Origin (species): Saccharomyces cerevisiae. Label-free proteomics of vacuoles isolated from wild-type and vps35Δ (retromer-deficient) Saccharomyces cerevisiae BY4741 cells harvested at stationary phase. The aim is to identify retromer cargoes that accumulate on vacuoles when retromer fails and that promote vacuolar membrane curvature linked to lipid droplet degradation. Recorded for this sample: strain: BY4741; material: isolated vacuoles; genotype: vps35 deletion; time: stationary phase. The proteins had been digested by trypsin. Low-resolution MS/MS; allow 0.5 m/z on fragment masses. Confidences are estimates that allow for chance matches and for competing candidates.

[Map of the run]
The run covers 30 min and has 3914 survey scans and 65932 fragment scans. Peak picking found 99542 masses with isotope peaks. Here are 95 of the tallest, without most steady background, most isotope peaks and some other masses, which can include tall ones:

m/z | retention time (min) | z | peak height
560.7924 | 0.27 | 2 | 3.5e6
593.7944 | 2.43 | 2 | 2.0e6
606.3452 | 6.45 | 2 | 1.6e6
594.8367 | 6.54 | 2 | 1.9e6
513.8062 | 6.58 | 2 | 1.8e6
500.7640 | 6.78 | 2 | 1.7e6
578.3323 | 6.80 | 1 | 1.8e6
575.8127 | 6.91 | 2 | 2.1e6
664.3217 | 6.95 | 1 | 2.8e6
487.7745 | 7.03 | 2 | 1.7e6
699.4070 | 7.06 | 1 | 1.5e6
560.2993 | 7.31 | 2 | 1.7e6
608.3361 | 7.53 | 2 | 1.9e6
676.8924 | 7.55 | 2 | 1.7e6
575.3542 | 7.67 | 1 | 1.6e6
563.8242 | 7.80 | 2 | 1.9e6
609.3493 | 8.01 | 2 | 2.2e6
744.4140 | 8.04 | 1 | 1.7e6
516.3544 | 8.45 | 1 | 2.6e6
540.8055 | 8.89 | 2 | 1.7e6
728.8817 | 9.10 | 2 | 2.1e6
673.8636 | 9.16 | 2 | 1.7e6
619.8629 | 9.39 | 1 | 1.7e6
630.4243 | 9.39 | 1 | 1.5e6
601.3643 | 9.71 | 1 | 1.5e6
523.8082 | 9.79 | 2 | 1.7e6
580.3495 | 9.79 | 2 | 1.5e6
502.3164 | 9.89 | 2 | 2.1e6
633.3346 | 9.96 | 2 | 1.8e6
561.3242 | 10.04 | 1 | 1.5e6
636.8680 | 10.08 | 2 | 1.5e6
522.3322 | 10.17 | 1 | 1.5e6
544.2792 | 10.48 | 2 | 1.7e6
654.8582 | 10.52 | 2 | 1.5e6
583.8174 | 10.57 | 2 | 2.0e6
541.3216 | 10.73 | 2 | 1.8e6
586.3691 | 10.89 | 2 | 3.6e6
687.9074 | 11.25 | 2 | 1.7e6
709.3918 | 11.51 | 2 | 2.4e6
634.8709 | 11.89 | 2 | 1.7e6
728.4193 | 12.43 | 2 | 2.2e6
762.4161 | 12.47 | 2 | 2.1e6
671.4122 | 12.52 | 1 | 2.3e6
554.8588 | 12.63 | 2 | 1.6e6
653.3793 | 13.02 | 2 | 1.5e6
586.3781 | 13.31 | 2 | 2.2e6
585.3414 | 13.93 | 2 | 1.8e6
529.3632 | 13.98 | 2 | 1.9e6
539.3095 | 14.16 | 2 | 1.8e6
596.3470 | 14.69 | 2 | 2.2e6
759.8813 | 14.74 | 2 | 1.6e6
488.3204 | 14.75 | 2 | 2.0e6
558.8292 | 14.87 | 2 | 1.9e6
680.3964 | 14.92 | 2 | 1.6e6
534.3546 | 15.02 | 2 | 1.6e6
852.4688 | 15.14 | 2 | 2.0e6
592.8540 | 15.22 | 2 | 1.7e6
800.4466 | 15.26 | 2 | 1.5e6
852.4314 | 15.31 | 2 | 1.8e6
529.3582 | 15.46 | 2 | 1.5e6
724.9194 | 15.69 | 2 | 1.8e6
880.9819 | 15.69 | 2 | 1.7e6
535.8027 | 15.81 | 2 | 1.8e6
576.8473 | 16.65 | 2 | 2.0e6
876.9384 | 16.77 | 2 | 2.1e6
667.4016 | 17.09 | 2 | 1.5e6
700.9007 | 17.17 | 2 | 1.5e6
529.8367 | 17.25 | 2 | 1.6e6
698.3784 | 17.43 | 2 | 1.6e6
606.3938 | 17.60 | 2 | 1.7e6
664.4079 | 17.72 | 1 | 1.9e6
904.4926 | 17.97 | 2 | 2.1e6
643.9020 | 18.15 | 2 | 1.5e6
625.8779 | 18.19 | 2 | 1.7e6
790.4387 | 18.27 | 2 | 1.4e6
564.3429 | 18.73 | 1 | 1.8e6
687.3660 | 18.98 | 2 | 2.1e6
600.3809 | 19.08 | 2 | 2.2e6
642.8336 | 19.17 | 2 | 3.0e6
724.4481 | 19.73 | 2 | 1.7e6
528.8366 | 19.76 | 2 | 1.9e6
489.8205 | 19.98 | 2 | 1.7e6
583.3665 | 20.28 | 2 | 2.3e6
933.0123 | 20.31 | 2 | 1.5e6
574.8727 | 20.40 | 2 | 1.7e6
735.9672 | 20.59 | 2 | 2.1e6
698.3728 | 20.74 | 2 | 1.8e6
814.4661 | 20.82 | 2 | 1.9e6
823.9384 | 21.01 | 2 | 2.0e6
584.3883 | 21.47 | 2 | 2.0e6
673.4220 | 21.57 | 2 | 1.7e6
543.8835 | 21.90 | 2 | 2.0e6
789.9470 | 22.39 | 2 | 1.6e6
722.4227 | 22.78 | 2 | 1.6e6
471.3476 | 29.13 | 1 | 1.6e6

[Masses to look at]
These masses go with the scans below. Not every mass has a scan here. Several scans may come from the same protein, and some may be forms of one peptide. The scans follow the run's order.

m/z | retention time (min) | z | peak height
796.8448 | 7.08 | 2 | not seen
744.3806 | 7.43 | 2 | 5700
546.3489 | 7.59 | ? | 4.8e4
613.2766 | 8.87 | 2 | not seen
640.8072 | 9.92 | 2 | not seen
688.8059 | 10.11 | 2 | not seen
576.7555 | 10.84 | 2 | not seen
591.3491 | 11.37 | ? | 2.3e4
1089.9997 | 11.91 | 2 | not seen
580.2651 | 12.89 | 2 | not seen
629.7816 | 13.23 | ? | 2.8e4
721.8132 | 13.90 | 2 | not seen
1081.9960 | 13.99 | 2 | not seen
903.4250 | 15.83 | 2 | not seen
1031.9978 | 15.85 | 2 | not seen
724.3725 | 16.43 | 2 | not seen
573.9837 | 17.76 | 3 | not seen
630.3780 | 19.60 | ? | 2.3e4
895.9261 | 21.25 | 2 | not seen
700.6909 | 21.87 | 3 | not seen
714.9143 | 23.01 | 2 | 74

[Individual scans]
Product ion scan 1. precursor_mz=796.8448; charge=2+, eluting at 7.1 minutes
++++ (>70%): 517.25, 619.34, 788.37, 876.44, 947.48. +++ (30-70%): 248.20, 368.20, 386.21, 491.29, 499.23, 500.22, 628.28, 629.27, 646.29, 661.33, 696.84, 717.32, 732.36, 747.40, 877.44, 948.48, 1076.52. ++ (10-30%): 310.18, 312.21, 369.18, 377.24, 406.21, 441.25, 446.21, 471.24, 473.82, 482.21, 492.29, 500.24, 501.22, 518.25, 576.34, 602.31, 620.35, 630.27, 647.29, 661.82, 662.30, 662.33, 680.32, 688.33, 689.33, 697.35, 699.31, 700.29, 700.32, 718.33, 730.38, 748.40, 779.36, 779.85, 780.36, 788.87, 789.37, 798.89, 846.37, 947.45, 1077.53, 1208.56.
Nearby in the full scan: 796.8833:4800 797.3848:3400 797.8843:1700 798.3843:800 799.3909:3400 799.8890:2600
Sequences that fit: {"EAANMEAEQQNETK": "very high, 99%"}
Protein: Serine/threonine-protein kinase TOR1 (TOR1, P35169)
Matched peaks: 248.20 y2; 368.20 b4-H2O; 377.24 y3; 386.21 b4; 491.29 y4; 492.29 y4 M+1; 499.23 b5-H2O; 517.25 b5; 518.25 b5 M+1; 602.31 y5-NH3; 619.34 y5; 620.35 y5 M+1; 628.28 b6-H2O; 629.27 b6-NH3; 630.27 b6-NH3 M+1; 646.29 b6; 647.29 b6 M+1; 661.33 y11++; 689.33 a7; 696.84 y12++; 699.31 b7-H2O; 700.32 b7-NH3; 717.32 b7; 718.33 b7 M+1; 730.38 y6-NH3; 732.36 y13++; 747.40 y6; 748.40 y6 M+1; 846.37 b8; 876.44 y7; 877.44 y7 M+1; 947.48 y8; 948.48 y8 M+1; 1076.52 y9; 1077.53 y9 M+1

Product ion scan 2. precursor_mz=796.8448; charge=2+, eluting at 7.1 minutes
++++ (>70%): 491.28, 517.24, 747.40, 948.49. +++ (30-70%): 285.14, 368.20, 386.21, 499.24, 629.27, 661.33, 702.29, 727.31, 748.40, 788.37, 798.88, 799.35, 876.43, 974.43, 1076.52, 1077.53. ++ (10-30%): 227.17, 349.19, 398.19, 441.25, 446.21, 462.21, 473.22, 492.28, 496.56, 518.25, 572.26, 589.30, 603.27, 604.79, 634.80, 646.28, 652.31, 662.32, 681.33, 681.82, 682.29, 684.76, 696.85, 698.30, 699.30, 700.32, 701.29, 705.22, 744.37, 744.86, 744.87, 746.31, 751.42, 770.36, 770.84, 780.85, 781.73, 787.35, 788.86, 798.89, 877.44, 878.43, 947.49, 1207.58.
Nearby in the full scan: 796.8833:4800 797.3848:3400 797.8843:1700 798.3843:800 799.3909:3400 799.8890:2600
Same precursor as scan 1 and at about the same time. Recurring here: that scan's b6, y4, y6, y7, y8, y9, y11++ and y12++.
Sequences that fit: {"EAANMEAEQQNETK": "very high, 99%"}
Protein: Serine/threonine-protein kinase TOR1 (TOR1, P35169)
Matched peaks: 368.20 b4-H2O; 386.21 b4; 473.22 y4-H2O; 491.28 y4; 492.28 y4 M+1; 499.24 b5-H2O; 517.24 b5; 518.25 b5 M+1; 629.27 b6-NH3; 646.28 b6; 661.33 y11++; 696.85 y12++; 747.40 y6; 748.40 y6 M+1; 876.43 y7; 877.44 y7 M+1; 947.49 y8; 974.43 b9; 1076.52 y9; 1077.53 y9 M+1; 1207.58 y10

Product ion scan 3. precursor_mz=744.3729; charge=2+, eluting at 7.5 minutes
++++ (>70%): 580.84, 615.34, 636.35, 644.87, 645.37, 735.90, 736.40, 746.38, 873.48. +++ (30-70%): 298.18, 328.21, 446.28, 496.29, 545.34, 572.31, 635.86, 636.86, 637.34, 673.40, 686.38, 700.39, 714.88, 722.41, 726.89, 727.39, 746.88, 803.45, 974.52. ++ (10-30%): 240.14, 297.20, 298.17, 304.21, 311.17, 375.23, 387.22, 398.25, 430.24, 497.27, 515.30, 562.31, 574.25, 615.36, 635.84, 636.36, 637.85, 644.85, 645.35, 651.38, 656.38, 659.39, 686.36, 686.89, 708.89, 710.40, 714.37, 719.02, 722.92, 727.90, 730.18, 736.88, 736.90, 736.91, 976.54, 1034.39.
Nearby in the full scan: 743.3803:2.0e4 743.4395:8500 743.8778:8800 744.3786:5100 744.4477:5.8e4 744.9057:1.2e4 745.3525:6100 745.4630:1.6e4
Sequences that fit: {"AQQK[+58.0055]TAEQVAAER": "moderate, 75%"}
Protein: Large ribosomal subunit protein uL30A (RPL7A, P05737), if the peptide is right
Matched peaks: 304.21 y2; 311.17 b3-NH3; 328.21 b3; 375.23 y3; 446.28 y4; 496.29 b4-H2O; 545.34 y5; 580.84 y10++; 615.34 b5; 644.87 y11++; 656.38 y6-NH3; 673.40 y6; 686.38 b6; 708.89 y12++; 873.48 y8; 974.52 y9

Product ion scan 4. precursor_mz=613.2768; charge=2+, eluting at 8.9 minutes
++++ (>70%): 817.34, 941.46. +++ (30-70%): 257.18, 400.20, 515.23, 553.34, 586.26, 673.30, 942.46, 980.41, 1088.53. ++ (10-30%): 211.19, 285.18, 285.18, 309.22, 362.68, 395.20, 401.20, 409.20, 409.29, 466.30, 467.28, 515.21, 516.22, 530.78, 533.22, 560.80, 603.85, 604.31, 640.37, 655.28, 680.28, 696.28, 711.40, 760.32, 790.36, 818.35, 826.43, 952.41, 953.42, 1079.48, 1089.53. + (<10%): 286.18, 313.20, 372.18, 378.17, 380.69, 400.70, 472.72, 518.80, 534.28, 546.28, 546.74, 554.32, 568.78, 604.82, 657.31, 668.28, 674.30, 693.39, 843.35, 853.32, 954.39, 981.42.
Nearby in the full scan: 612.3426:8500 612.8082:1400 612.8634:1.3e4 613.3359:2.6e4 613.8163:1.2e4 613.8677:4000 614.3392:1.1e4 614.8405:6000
Sequences that fit: {"HFDDASSGYVK": "very high, 99%"}
Protein: Nucleoporin NUP159 (NUP159, P40477)
Matched peaks: 257.18 a2; 285.18 b2; 372.18 a3; 400.20 b3; 409.20 y3; 466.30 y4; 515.23 b4; 553.34 y5; 554.32 y5 M+1; 586.26 b5; 604.31 p-H2O++; 640.37 y6; 655.28 b6-H2O; 673.30 b6; 674.30 b6 M+1; 693.39 y7-H2O; 711.40 y7; 760.32 b7; 817.34 b8; 818.35 b8 M+1; 826.43 y8; 941.46 y9; 942.46 y9 M+1; 980.41 b9; 981.42 b9 M+1; 1079.48 b10; 1088.53 y10; 1089.53 y10 M+1

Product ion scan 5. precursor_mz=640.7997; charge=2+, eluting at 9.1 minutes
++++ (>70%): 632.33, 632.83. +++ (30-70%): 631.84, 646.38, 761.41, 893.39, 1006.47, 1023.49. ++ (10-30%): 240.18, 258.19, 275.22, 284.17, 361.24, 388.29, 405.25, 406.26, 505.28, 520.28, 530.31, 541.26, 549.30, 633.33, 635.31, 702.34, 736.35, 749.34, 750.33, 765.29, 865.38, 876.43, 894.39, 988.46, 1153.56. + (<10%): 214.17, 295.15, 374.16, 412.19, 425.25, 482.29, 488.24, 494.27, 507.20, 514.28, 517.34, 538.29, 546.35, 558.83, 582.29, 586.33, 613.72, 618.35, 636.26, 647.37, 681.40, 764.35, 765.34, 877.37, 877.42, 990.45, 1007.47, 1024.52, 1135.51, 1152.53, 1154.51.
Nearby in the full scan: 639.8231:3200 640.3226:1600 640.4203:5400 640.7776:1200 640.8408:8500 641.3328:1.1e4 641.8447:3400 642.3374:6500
Sequences that fit: {"KEFDDEELQK": "very high, 99%"}
Protein: Uncharacterized oxidoreductase YNL181W (PBR1, P53878)
Matched peaks: 240.18 b2-H2O; 258.19 b2; 275.22 y2; 388.29 y3; 405.25 b3; 517.34 y4; 520.28 b4; 618.35 b5-NH3; 631.84 p-H2O++; 635.31 b5; 646.38 y5; 647.37 y5 M+1; 736.35 a6; 761.41 y6; 764.35 b6; 865.38 a7; 876.43 y7; 877.37 y7 M+1; 893.39 b7; 894.39 b7 M+1; 988.46 b8-H2O; 1006.47 b8; 1007.47 b8 M+1; 1023.49 y8; 1024.52 y8 M+1; 1135.51 y9-NH3; 1152.53 y9

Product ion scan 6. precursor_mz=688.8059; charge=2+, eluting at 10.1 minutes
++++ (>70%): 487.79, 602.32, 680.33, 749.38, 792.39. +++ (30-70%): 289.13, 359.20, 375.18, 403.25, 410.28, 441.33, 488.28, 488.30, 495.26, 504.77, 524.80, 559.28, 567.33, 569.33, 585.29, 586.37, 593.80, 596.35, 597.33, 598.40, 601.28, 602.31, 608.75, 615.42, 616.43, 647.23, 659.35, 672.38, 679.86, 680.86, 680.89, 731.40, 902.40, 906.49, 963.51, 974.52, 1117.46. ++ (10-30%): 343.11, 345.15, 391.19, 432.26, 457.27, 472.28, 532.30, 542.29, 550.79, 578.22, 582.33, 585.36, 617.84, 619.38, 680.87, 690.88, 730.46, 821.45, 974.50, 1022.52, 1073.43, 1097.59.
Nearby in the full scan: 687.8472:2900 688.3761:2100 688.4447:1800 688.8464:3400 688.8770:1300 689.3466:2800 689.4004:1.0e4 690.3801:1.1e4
Sequences that fit: {"[+42.0106]-MNDDEDRAQLK": "high, 95%"}
Protein: Inner kinetochore subunit MHF1 (MHF1, Q3E835)
Matched peaks: 375.18 a3; 403.25 b3; 441.33 y4-H2O; 487.79 y8++; 602.32 y10++; 615.42 y5; 647.23 b5; 679.86 p-H2O++; 730.46 y6; 974.52 y8; 1117.46 b9

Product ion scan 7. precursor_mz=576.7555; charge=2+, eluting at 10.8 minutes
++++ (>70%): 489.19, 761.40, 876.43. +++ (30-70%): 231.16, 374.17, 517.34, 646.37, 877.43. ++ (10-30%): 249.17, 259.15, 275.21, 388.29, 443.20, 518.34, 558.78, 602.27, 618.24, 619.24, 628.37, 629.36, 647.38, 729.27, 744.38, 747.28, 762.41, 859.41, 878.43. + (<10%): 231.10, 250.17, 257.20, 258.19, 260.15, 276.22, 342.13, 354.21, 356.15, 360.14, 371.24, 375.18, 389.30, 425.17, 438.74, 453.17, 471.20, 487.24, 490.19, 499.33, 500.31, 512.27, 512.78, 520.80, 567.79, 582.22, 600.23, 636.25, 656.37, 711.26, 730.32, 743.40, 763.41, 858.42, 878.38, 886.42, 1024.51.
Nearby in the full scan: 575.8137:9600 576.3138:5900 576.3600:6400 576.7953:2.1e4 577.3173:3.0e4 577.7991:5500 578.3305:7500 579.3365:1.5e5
Relative to scan 5, the neutral mass is about 128.09 Da lighter. Shared peaks include that scan's y2, y3, y4, y5, y6 and y7. Shifted by that mass: that scan's b6 to 636.25 (b5 here), b8 to 878.38 (b7 here).
Sequences that fit: {"EFDDEELQK": "very high, 99%"}
Protein: Uncharacterized oxidoreductase YNL181W (PBR1, P53878)
Matched peaks: 249.17 a2; 257.20 y2-H2O; 259.15 b2-H2O; 275.21 y2; 371.24 y3-NH3; 374.17 b3-H2O; 375.18 b3-H2O M+1; 388.29 y3; 389.30 y3 M+1; 438.74 y7++; 489.19 b4-H2O; 499.33 y4-H2O; 512.27 y8++; 517.34 y4; 518.34 y4 M+1; 567.79 p-H2O++; 618.24 b5-H2O; 619.24 b5-H2O M+1; 628.37 y5-H2O; 636.25 b5; 646.37 y5; 647.38 y5 M+1; 743.40 y6-H2O; 744.38 y6-NH3; 747.28 b6-H2O; 761.40 y6; 762.41 y6 M+1; 858.42 y7-H2O; 859.41 y7-NH3; 876.43 y7; 877.43 y7 M+1; 878.38 b7

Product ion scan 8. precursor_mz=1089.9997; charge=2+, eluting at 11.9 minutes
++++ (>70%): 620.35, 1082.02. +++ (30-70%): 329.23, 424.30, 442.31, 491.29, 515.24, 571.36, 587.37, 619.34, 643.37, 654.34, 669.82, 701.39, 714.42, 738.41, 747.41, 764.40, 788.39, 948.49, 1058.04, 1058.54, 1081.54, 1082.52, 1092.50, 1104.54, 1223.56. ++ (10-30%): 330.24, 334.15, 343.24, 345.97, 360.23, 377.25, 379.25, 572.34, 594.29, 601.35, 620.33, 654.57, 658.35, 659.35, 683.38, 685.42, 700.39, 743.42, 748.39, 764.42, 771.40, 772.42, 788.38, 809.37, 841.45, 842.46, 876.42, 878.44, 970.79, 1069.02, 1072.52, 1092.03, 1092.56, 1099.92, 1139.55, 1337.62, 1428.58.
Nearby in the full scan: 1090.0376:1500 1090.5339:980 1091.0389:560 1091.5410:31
Relative to scan 1, this peptide measures about 586.31 Da heavier. Shared peaks include that scan's y3, y4, y5, y6 and y7.
Sequences that fit: {"GAITVEEAANM[+15.9949]EAEQQNETK": "high, 90%"}
Protein: Serine/threonine-protein kinase TOR1 (TOR1, P35169)
Matched peaks: 343.24 b4; 360.23 y3-NH3; 377.25 y3; 424.30 b5-H2O; 442.31 b5; 491.29 y4; 571.36 b6; 572.34 b6 M+1; 601.35 y5-H2O; 619.34 y5; 683.38 b7-NH3; 700.39 b7; 743.42 a8; 747.41 y6; 771.40 b8; 842.46 b9; 876.42 y7; 1223.56 y10; 1337.62 y11

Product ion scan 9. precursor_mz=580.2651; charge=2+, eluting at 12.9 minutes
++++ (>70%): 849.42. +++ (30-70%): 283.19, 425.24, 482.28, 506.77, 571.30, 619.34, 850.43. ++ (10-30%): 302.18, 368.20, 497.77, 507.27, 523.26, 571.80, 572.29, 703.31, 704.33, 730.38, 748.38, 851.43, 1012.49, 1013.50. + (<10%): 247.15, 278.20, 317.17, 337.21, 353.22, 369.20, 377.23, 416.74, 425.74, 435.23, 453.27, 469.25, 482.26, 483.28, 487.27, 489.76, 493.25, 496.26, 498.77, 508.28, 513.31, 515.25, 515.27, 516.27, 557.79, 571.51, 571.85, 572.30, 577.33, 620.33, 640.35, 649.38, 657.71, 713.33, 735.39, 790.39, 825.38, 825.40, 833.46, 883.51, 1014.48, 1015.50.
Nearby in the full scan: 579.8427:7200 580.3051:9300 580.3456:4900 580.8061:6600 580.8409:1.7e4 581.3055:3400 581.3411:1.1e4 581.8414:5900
Sequences that fit: {"FYTEHFGMK": "very high, 99%"}
Protein: Glyoxalase I (GLO1, P50107)
Matched peaks: 278.20 y2; 283.19 a2; 317.17 y3-H2O; 425.24 y7++; 482.28 y4; 483.28 y4 M+1; 497.77 y8-H2O++; 506.77 y8++; 513.31 a4; 523.26 b4-H2O; 571.30 p-H2O++; 619.34 y5; 620.33 y5 M+1; 730.38 y6-H2O; 748.38 y6; 825.38 b6; 849.42 y7; 850.43 y7 M+1; 1012.49 y8; 1013.50 b8; 1014.48 b8 M+1

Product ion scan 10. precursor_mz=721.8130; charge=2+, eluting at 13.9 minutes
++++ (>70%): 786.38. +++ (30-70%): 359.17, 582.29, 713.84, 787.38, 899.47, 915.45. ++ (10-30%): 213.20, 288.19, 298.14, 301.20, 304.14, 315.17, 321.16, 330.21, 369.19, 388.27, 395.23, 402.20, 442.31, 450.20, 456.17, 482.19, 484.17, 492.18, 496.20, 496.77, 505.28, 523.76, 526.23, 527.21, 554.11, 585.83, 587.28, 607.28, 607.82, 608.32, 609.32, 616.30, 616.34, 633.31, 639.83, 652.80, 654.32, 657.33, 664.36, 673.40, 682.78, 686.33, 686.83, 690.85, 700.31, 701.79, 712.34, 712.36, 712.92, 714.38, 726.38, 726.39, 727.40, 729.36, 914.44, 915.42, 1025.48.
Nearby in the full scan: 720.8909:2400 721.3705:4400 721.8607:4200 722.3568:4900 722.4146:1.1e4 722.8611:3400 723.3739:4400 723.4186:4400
Sequences that fit: {"ANENDLGFYDER": "very high, 99%"}
Protein: Protein RCR2 (RCR2, Q03446)
Matched peaks: 298.14 b3-NH3; 304.14 y2; 315.17 b3; 402.20 y3-NH3; 450.20 y7++; 526.23 b5-H2O; 527.21 b5-NH3; 582.29 y4; 657.33 b6; 686.33 y11++ or a7; 712.34 y5-NH3; 712.92 p-H2O++; 714.38 b7; 729.36 y5; 786.38 y6; 787.38 y6 M+1; 899.47 y7

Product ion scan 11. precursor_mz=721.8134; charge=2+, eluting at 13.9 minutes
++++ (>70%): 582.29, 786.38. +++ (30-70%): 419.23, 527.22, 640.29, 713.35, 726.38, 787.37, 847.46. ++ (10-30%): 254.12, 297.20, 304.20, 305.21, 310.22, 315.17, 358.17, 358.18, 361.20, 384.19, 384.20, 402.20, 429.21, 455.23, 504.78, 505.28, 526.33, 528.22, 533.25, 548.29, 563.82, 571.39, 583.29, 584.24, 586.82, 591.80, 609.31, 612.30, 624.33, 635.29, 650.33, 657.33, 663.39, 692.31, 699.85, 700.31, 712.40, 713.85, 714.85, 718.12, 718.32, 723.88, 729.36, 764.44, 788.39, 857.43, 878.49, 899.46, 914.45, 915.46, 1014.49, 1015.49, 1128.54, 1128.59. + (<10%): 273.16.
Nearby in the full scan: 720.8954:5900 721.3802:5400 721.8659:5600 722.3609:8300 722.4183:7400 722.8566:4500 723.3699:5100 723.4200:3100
Same precursor as scan 10 and at about the same time. Shared peaks include scan 10's b3, b6, y2, y4, y5, y6 and y7.
Sequences that fit: {"ANENDLGFYDER": "very high, 99%"}
Protein: Protein RCR2 (RCR2, Q03446)
Matched peaks: 297.20 b3-H2O; 304.20 y2; 315.17 b3; 402.20 y3-NH3; 419.23 y3; 429.21 b4; 527.22 b5-NH3; 528.22 b5-NH3 M+1; 582.29 y4; 583.29 y4 M+1; 640.29 b6-NH3; 657.33 b6; 729.36 y5; 786.38 y6; 787.37 y6 M+1; 899.46 y7; 1014.49 y8; 1015.49 y8 M+1; 1128.59 y9

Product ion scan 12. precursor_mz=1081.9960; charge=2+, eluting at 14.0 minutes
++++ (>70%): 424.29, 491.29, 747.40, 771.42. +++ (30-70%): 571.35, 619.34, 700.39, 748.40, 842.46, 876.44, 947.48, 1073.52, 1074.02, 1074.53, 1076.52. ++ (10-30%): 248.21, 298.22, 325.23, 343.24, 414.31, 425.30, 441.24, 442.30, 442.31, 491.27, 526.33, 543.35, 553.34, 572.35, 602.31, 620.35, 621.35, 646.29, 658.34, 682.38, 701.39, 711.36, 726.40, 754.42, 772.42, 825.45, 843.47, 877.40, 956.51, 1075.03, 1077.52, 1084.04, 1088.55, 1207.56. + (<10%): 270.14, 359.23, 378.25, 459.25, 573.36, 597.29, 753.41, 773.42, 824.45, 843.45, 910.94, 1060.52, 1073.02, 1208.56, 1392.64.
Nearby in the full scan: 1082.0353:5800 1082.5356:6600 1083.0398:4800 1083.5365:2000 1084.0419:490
Against scan 8, this peptide measures about 16.01 Da lighter. Recurring here: that scan's b6, b7, b8, b9, y4, y5, y6 and y7. Moved by the same mass: that scan's y10 to 1207.56.
Sequences that fit: {"GAITVEEAANMEAEQQNETK": "very high, 99%"}
Protein: Serine/threonine-protein kinase TOR1 (TOR1, P35169)
Matched peaks: 248.21 y2; 325.23 b4-H2O; 343.24 b4; 359.23 y3-H2O; 414.31 a5; 424.29 b5-H2O; 425.30 b5-H2O M+1; 442.30 b5; 491.29 y4; 543.35 a6; 553.34 b6-H2O; 571.35 b6; 572.35 b6 M+1; 602.31 y5-NH3; 619.34 y5; 620.35 y5 M+1; 682.38 b7-H2O; 700.39 b7; 701.39 b7 M+1; 747.40 y6; 748.40 y6 M+1; 753.41 b8-H2O; 771.42 b8; 772.42 b8 M+1; 824.45 b9-H2O; 842.46 b9; 843.45 b9 M+1; 876.44 y7; 877.40 y7 M+1; 910.94 y16++; 947.48 y8; 956.51 b10; 1073.02 p-H2O++; 1076.52 y9; 1077.52 y9 M+1; 1207.56 y10; 1208.56 y10 M+1; 1392.64 y12

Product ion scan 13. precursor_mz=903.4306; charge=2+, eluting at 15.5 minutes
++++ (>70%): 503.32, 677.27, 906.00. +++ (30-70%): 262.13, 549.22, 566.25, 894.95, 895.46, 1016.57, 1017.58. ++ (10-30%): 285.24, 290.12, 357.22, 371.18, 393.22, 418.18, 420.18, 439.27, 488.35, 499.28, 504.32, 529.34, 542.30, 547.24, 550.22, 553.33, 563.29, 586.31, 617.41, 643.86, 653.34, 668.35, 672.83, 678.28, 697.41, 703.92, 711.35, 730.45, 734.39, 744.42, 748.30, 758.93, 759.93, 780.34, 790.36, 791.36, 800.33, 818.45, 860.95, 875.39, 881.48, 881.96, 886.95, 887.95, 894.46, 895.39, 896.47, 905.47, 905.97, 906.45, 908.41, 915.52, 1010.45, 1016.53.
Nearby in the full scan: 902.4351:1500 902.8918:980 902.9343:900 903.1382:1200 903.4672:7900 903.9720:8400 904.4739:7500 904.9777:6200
Sequences that fit: {"C[+57.0215]EQMQITNANIQDLK": "very high, 99%"}
Protein: Nucleoporin NUP159 (NUP159, P40477)
Matched peaks: 262.13 a2; 290.12 b2; 357.22 y3-H2O; 418.18 b3; 503.32 y4; 504.32 y4 M+1; 549.22 b4; 550.22 b4 M+1; 677.27 b5; 678.28 b5 M+1; 730.45 y6; 758.93 y13++; 790.36 b6; 791.36 b6 M+1; 894.46 p-H2O++; 915.52 y8; 1016.57 y9

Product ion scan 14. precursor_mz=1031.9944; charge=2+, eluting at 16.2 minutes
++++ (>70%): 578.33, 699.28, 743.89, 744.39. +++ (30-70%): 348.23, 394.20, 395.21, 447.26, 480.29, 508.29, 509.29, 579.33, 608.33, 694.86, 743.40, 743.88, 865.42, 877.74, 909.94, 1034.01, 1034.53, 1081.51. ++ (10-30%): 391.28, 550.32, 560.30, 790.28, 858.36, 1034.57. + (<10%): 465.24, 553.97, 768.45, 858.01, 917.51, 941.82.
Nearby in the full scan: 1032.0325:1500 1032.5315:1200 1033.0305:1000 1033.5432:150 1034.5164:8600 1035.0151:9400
Sequences that fit: {"TEYLAPPPLSEEQASSTDK": "high, 90%"}
Protein: Protein RCR2 (RCR2, Q03446)
Matched peaks: 394.20 b3; 550.32 a5; 560.30 b5-H2O; 578.33 b5; 608.33 y6; 694.86 y13++; 743.40 y14++; 744.39 a7; 865.42 y8; 1081.51 y10

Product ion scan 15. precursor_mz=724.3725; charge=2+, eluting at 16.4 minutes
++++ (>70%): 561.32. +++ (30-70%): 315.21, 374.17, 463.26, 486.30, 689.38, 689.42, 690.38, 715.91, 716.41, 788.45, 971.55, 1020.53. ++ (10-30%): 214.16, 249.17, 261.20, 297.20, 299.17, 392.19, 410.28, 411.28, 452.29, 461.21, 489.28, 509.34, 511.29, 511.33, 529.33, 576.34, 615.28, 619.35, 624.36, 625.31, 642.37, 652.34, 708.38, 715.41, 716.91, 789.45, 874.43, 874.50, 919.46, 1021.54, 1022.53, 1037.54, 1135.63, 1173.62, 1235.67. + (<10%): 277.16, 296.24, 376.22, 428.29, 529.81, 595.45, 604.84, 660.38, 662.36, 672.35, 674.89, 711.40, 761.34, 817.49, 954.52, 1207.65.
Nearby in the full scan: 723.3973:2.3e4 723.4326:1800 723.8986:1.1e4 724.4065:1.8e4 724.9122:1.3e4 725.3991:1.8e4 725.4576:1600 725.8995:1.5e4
Sequences that fit: {"NVTITMVQPGTMR": "very high, 99%"}
Protein: Uncharacterized oxidoreductase YNL181W (PBR1, P53878)
Matched peaks: 214.16 b2; 297.20 b3-H2O; 315.21 b3; 410.28 b4-H2O; 411.28 b4-NH3; 428.29 b4; 511.33 b5-H2O; 529.33 b5; 561.32 y5; 642.37 b6-H2O; 660.38 b6; 672.35 y6-NH3; 689.38 y6; 715.41 p-H2O++; 788.45 y7; 789.45 y7 M+1; 919.46 y8; 1020.53 y9; 1021.54 y9 M+1

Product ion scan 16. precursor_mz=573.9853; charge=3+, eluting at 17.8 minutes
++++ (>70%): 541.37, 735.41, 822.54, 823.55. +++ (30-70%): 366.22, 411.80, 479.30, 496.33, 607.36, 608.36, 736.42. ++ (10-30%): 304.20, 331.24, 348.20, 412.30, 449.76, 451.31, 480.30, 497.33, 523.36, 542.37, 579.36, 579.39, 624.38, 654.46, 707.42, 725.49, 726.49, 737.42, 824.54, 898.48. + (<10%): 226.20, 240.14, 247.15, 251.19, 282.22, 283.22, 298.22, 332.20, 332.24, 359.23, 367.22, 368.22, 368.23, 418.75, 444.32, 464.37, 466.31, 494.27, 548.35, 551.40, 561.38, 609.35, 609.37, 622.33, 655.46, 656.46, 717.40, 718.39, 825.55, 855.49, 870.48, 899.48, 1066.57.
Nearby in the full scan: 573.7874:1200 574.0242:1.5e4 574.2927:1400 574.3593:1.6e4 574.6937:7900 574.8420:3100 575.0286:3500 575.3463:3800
Sequences that fit: {"HLDIQQYPAIPLSPK": "very high, 99%"}
Protein: Serine/threonine-protein kinase TOR1 (TOR1, P35169) (or a close relative)
Matched peaks: 226.20 y2-H2O; 240.14 b4++; 251.19 b2; 304.20 b5++; 331.24 y3; 348.20 b3-H2O; 366.22 b3; 367.22 b3 M+1; 368.23 b6++; 411.80 y8++; 444.32 y4; 449.76 b7++; 451.31 a4; 479.30 b4; 480.30 b4 M+1; 523.36 y5-H2O; 541.37 y5; 542.37 y5 M+1; 548.35 y10-H2O++; 579.39 a5; 607.36 b5; 654.46 y6; 655.46 y6 M+1; 707.42 a6; 717.40 b6-H2O; 718.39 b6-NH3; 725.49 y7; 735.41 b6 or y13++; 822.54 y8; 898.48 b7; 899.48 b7 M+1; 1066.57 b9

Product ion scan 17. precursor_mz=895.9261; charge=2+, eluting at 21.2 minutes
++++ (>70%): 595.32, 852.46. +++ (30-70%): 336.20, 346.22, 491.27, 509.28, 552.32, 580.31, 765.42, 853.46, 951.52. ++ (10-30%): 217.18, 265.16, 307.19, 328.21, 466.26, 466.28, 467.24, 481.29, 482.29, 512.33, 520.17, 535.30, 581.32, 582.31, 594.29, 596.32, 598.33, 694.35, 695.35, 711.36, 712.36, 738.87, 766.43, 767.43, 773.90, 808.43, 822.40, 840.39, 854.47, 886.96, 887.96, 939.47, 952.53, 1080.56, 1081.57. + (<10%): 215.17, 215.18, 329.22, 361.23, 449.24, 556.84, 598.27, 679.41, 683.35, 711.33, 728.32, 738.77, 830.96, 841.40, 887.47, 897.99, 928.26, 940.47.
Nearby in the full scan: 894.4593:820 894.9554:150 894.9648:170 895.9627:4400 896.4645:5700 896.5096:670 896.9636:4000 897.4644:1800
Sequences that fit: {"MLTYAMEVSGIEGSFR": "very high, 99%"}
Protein: Serine/threonine-protein kinase TOR1 (TOR1, P35169) (or a close relative)
Matched peaks: 217.18 a2; 328.21 b3-H2O; 346.22 b3; 449.24 y4-NH3; 466.28 y4; 481.29 a4; 491.27 b4-H2O; 509.28 b4; 552.32 a5; 580.31 b5; 581.32 b5 M+1; 595.32 y5; 596.32 y5 M+1; 683.35 a6; 711.36 b6; 712.36 b6 M+1; 765.42 y7; 773.90 y14++; 822.40 b7-H2O; 840.39 b7; 841.40 b7 M+1; 852.46 y8; 853.46 y8 M+1; 886.96 p-H2O++; 939.47 b8; 940.47 b8 M+1; 951.52 y9; 952.53 y9 M+1; 1080.56 y10

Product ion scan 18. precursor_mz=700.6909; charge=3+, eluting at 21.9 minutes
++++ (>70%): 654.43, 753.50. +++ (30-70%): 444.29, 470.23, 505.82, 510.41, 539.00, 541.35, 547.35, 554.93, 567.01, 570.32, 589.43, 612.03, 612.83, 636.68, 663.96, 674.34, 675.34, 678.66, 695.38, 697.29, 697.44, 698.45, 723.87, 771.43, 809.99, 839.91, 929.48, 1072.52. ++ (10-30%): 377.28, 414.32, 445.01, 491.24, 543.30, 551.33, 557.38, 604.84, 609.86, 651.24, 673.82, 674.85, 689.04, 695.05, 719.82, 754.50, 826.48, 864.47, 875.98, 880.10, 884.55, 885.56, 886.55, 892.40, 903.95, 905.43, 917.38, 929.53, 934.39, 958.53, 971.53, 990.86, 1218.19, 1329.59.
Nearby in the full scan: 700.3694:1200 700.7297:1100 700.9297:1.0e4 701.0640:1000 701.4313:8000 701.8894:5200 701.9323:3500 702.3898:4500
Sequences that fit: {"RLDGVIVMSGDMEPWGIPK": "very high, 99%"}
Protein: Uncharacterized oxidoreductase YNL181W (PBR1, P53878)
Matched peaks: 377.28 b7++; 414.32 y4; 541.35 b5; 654.43 b6; 674.34 y12++; 695.05 p-H2O+++; 697.29 y6; 723.87 y13++; 753.50 b7; 754.50 b7 M+1; 826.48 y7; 884.55 b8; 971.53 b9; 1072.52 y9

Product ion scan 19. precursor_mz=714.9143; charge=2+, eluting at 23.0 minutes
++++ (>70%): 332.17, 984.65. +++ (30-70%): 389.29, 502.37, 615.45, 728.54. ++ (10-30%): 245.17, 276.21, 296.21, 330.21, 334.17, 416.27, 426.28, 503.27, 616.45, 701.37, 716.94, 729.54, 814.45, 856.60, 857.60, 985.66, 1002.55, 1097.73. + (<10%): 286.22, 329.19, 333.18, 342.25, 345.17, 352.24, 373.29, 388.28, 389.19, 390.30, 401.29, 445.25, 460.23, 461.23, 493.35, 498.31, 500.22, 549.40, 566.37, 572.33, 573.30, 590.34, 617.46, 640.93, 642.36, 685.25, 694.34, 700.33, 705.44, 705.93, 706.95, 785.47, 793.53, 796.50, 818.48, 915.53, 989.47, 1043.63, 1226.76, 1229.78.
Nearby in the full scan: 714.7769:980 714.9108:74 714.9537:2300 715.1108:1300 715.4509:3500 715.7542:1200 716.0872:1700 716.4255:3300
Sequences that fit: {"MAELGAQLIILTR": "very high, 99%"}
Protein: Uncharacterized oxidoreductase YNL181W (PBR1, P53878)
Matched peaks: 276.21 y2; 332.17 b3; 389.29 y3; 390.30 y3 M+1; 445.25 b4; 502.37 y4; 503.27 y4 M+1; 549.40 y10++; 573.30 b6; 615.45 y5; 616.45 y5 M+1; 701.37 b7; 705.93 p-H2O++; 728.54 y6; 729.54 y6 M+1; 796.50 b8-H2O; 814.45 b8; 856.60 y7; 857.60 y7 M+1; 984.65 y9; 985.66 y9 M+1; 1097.73 y10

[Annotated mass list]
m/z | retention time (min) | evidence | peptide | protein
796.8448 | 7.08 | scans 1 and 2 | EAANMEAEQQNETK | TOR1
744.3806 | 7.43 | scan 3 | AQQK[+58.0055]TAEQVAAER (uncertain) | RPL7A, if the peptide is right
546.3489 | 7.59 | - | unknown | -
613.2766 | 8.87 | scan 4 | HFDDASSGYVK | NUP159
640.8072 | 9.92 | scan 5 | KEFDDEELQK | PBR1
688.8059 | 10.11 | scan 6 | [+42.0106]-MNDDEDRAQLK | MHF1
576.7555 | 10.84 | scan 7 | EFDDEELQK | PBR1
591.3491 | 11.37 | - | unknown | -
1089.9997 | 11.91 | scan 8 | GAITVEEAANM[+15.9949]EAEQQNETK | TOR1
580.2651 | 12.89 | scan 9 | FYTEHFGMK | GLO1
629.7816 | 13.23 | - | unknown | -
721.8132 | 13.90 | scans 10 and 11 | ANENDLGFYDER | RCR2
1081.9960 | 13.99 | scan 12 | GAITVEEAANMEAEQQNETK | TOR1
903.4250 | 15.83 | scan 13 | C[+57.0215]EQMQITNANIQDLK | NUP159
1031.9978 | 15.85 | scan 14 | TEYLAPPPLSEEQASSTDK | RCR2
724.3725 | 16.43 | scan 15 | NVTITMVQPGTMR | PBR1
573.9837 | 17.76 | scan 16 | HLDIQQYPAIPLSPK | TOR1 (or a close relative)
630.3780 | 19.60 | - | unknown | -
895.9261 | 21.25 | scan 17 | MLTYAMEVSGIEGSFR | TOR1 (or a close relative)
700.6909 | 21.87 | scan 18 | RLDGVIVMSGDMEPWGIPK | PBR1
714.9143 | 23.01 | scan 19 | MAELGAQLIILTR | PBR1

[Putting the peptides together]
- Scans 1, 2, 8, 12, 16 and 17: 4 peptides of Serine/threonine-protein kinase TOR1 (TOR1, P35169). These scans cover residues 2156-2170, 2319-2334 and 2395-2414 of its 2470 residues. 2 of the peptides could also come from a close relative.
- Scans 4 and 13: 2 peptides of Nucleoporin NUP159 (NUP159, P40477). These scans cover residues 1278-1292 and 1322-1332 of its 1460 residues.
- Scans 5, 7, 15, 18 and 19: 5 peptides of Uncharacterized oxidoreductase YNL181W (PBR1, P53878). These scans cover residues 74-86, 136-154, 268-280 and 355-364 of its 407 residues.
- Scans 10, 11 and 14: 2 peptides of Protein RCR2 (RCR2, Q03446). These scans cover residues 109-120 and 129-147 of its 210 residues.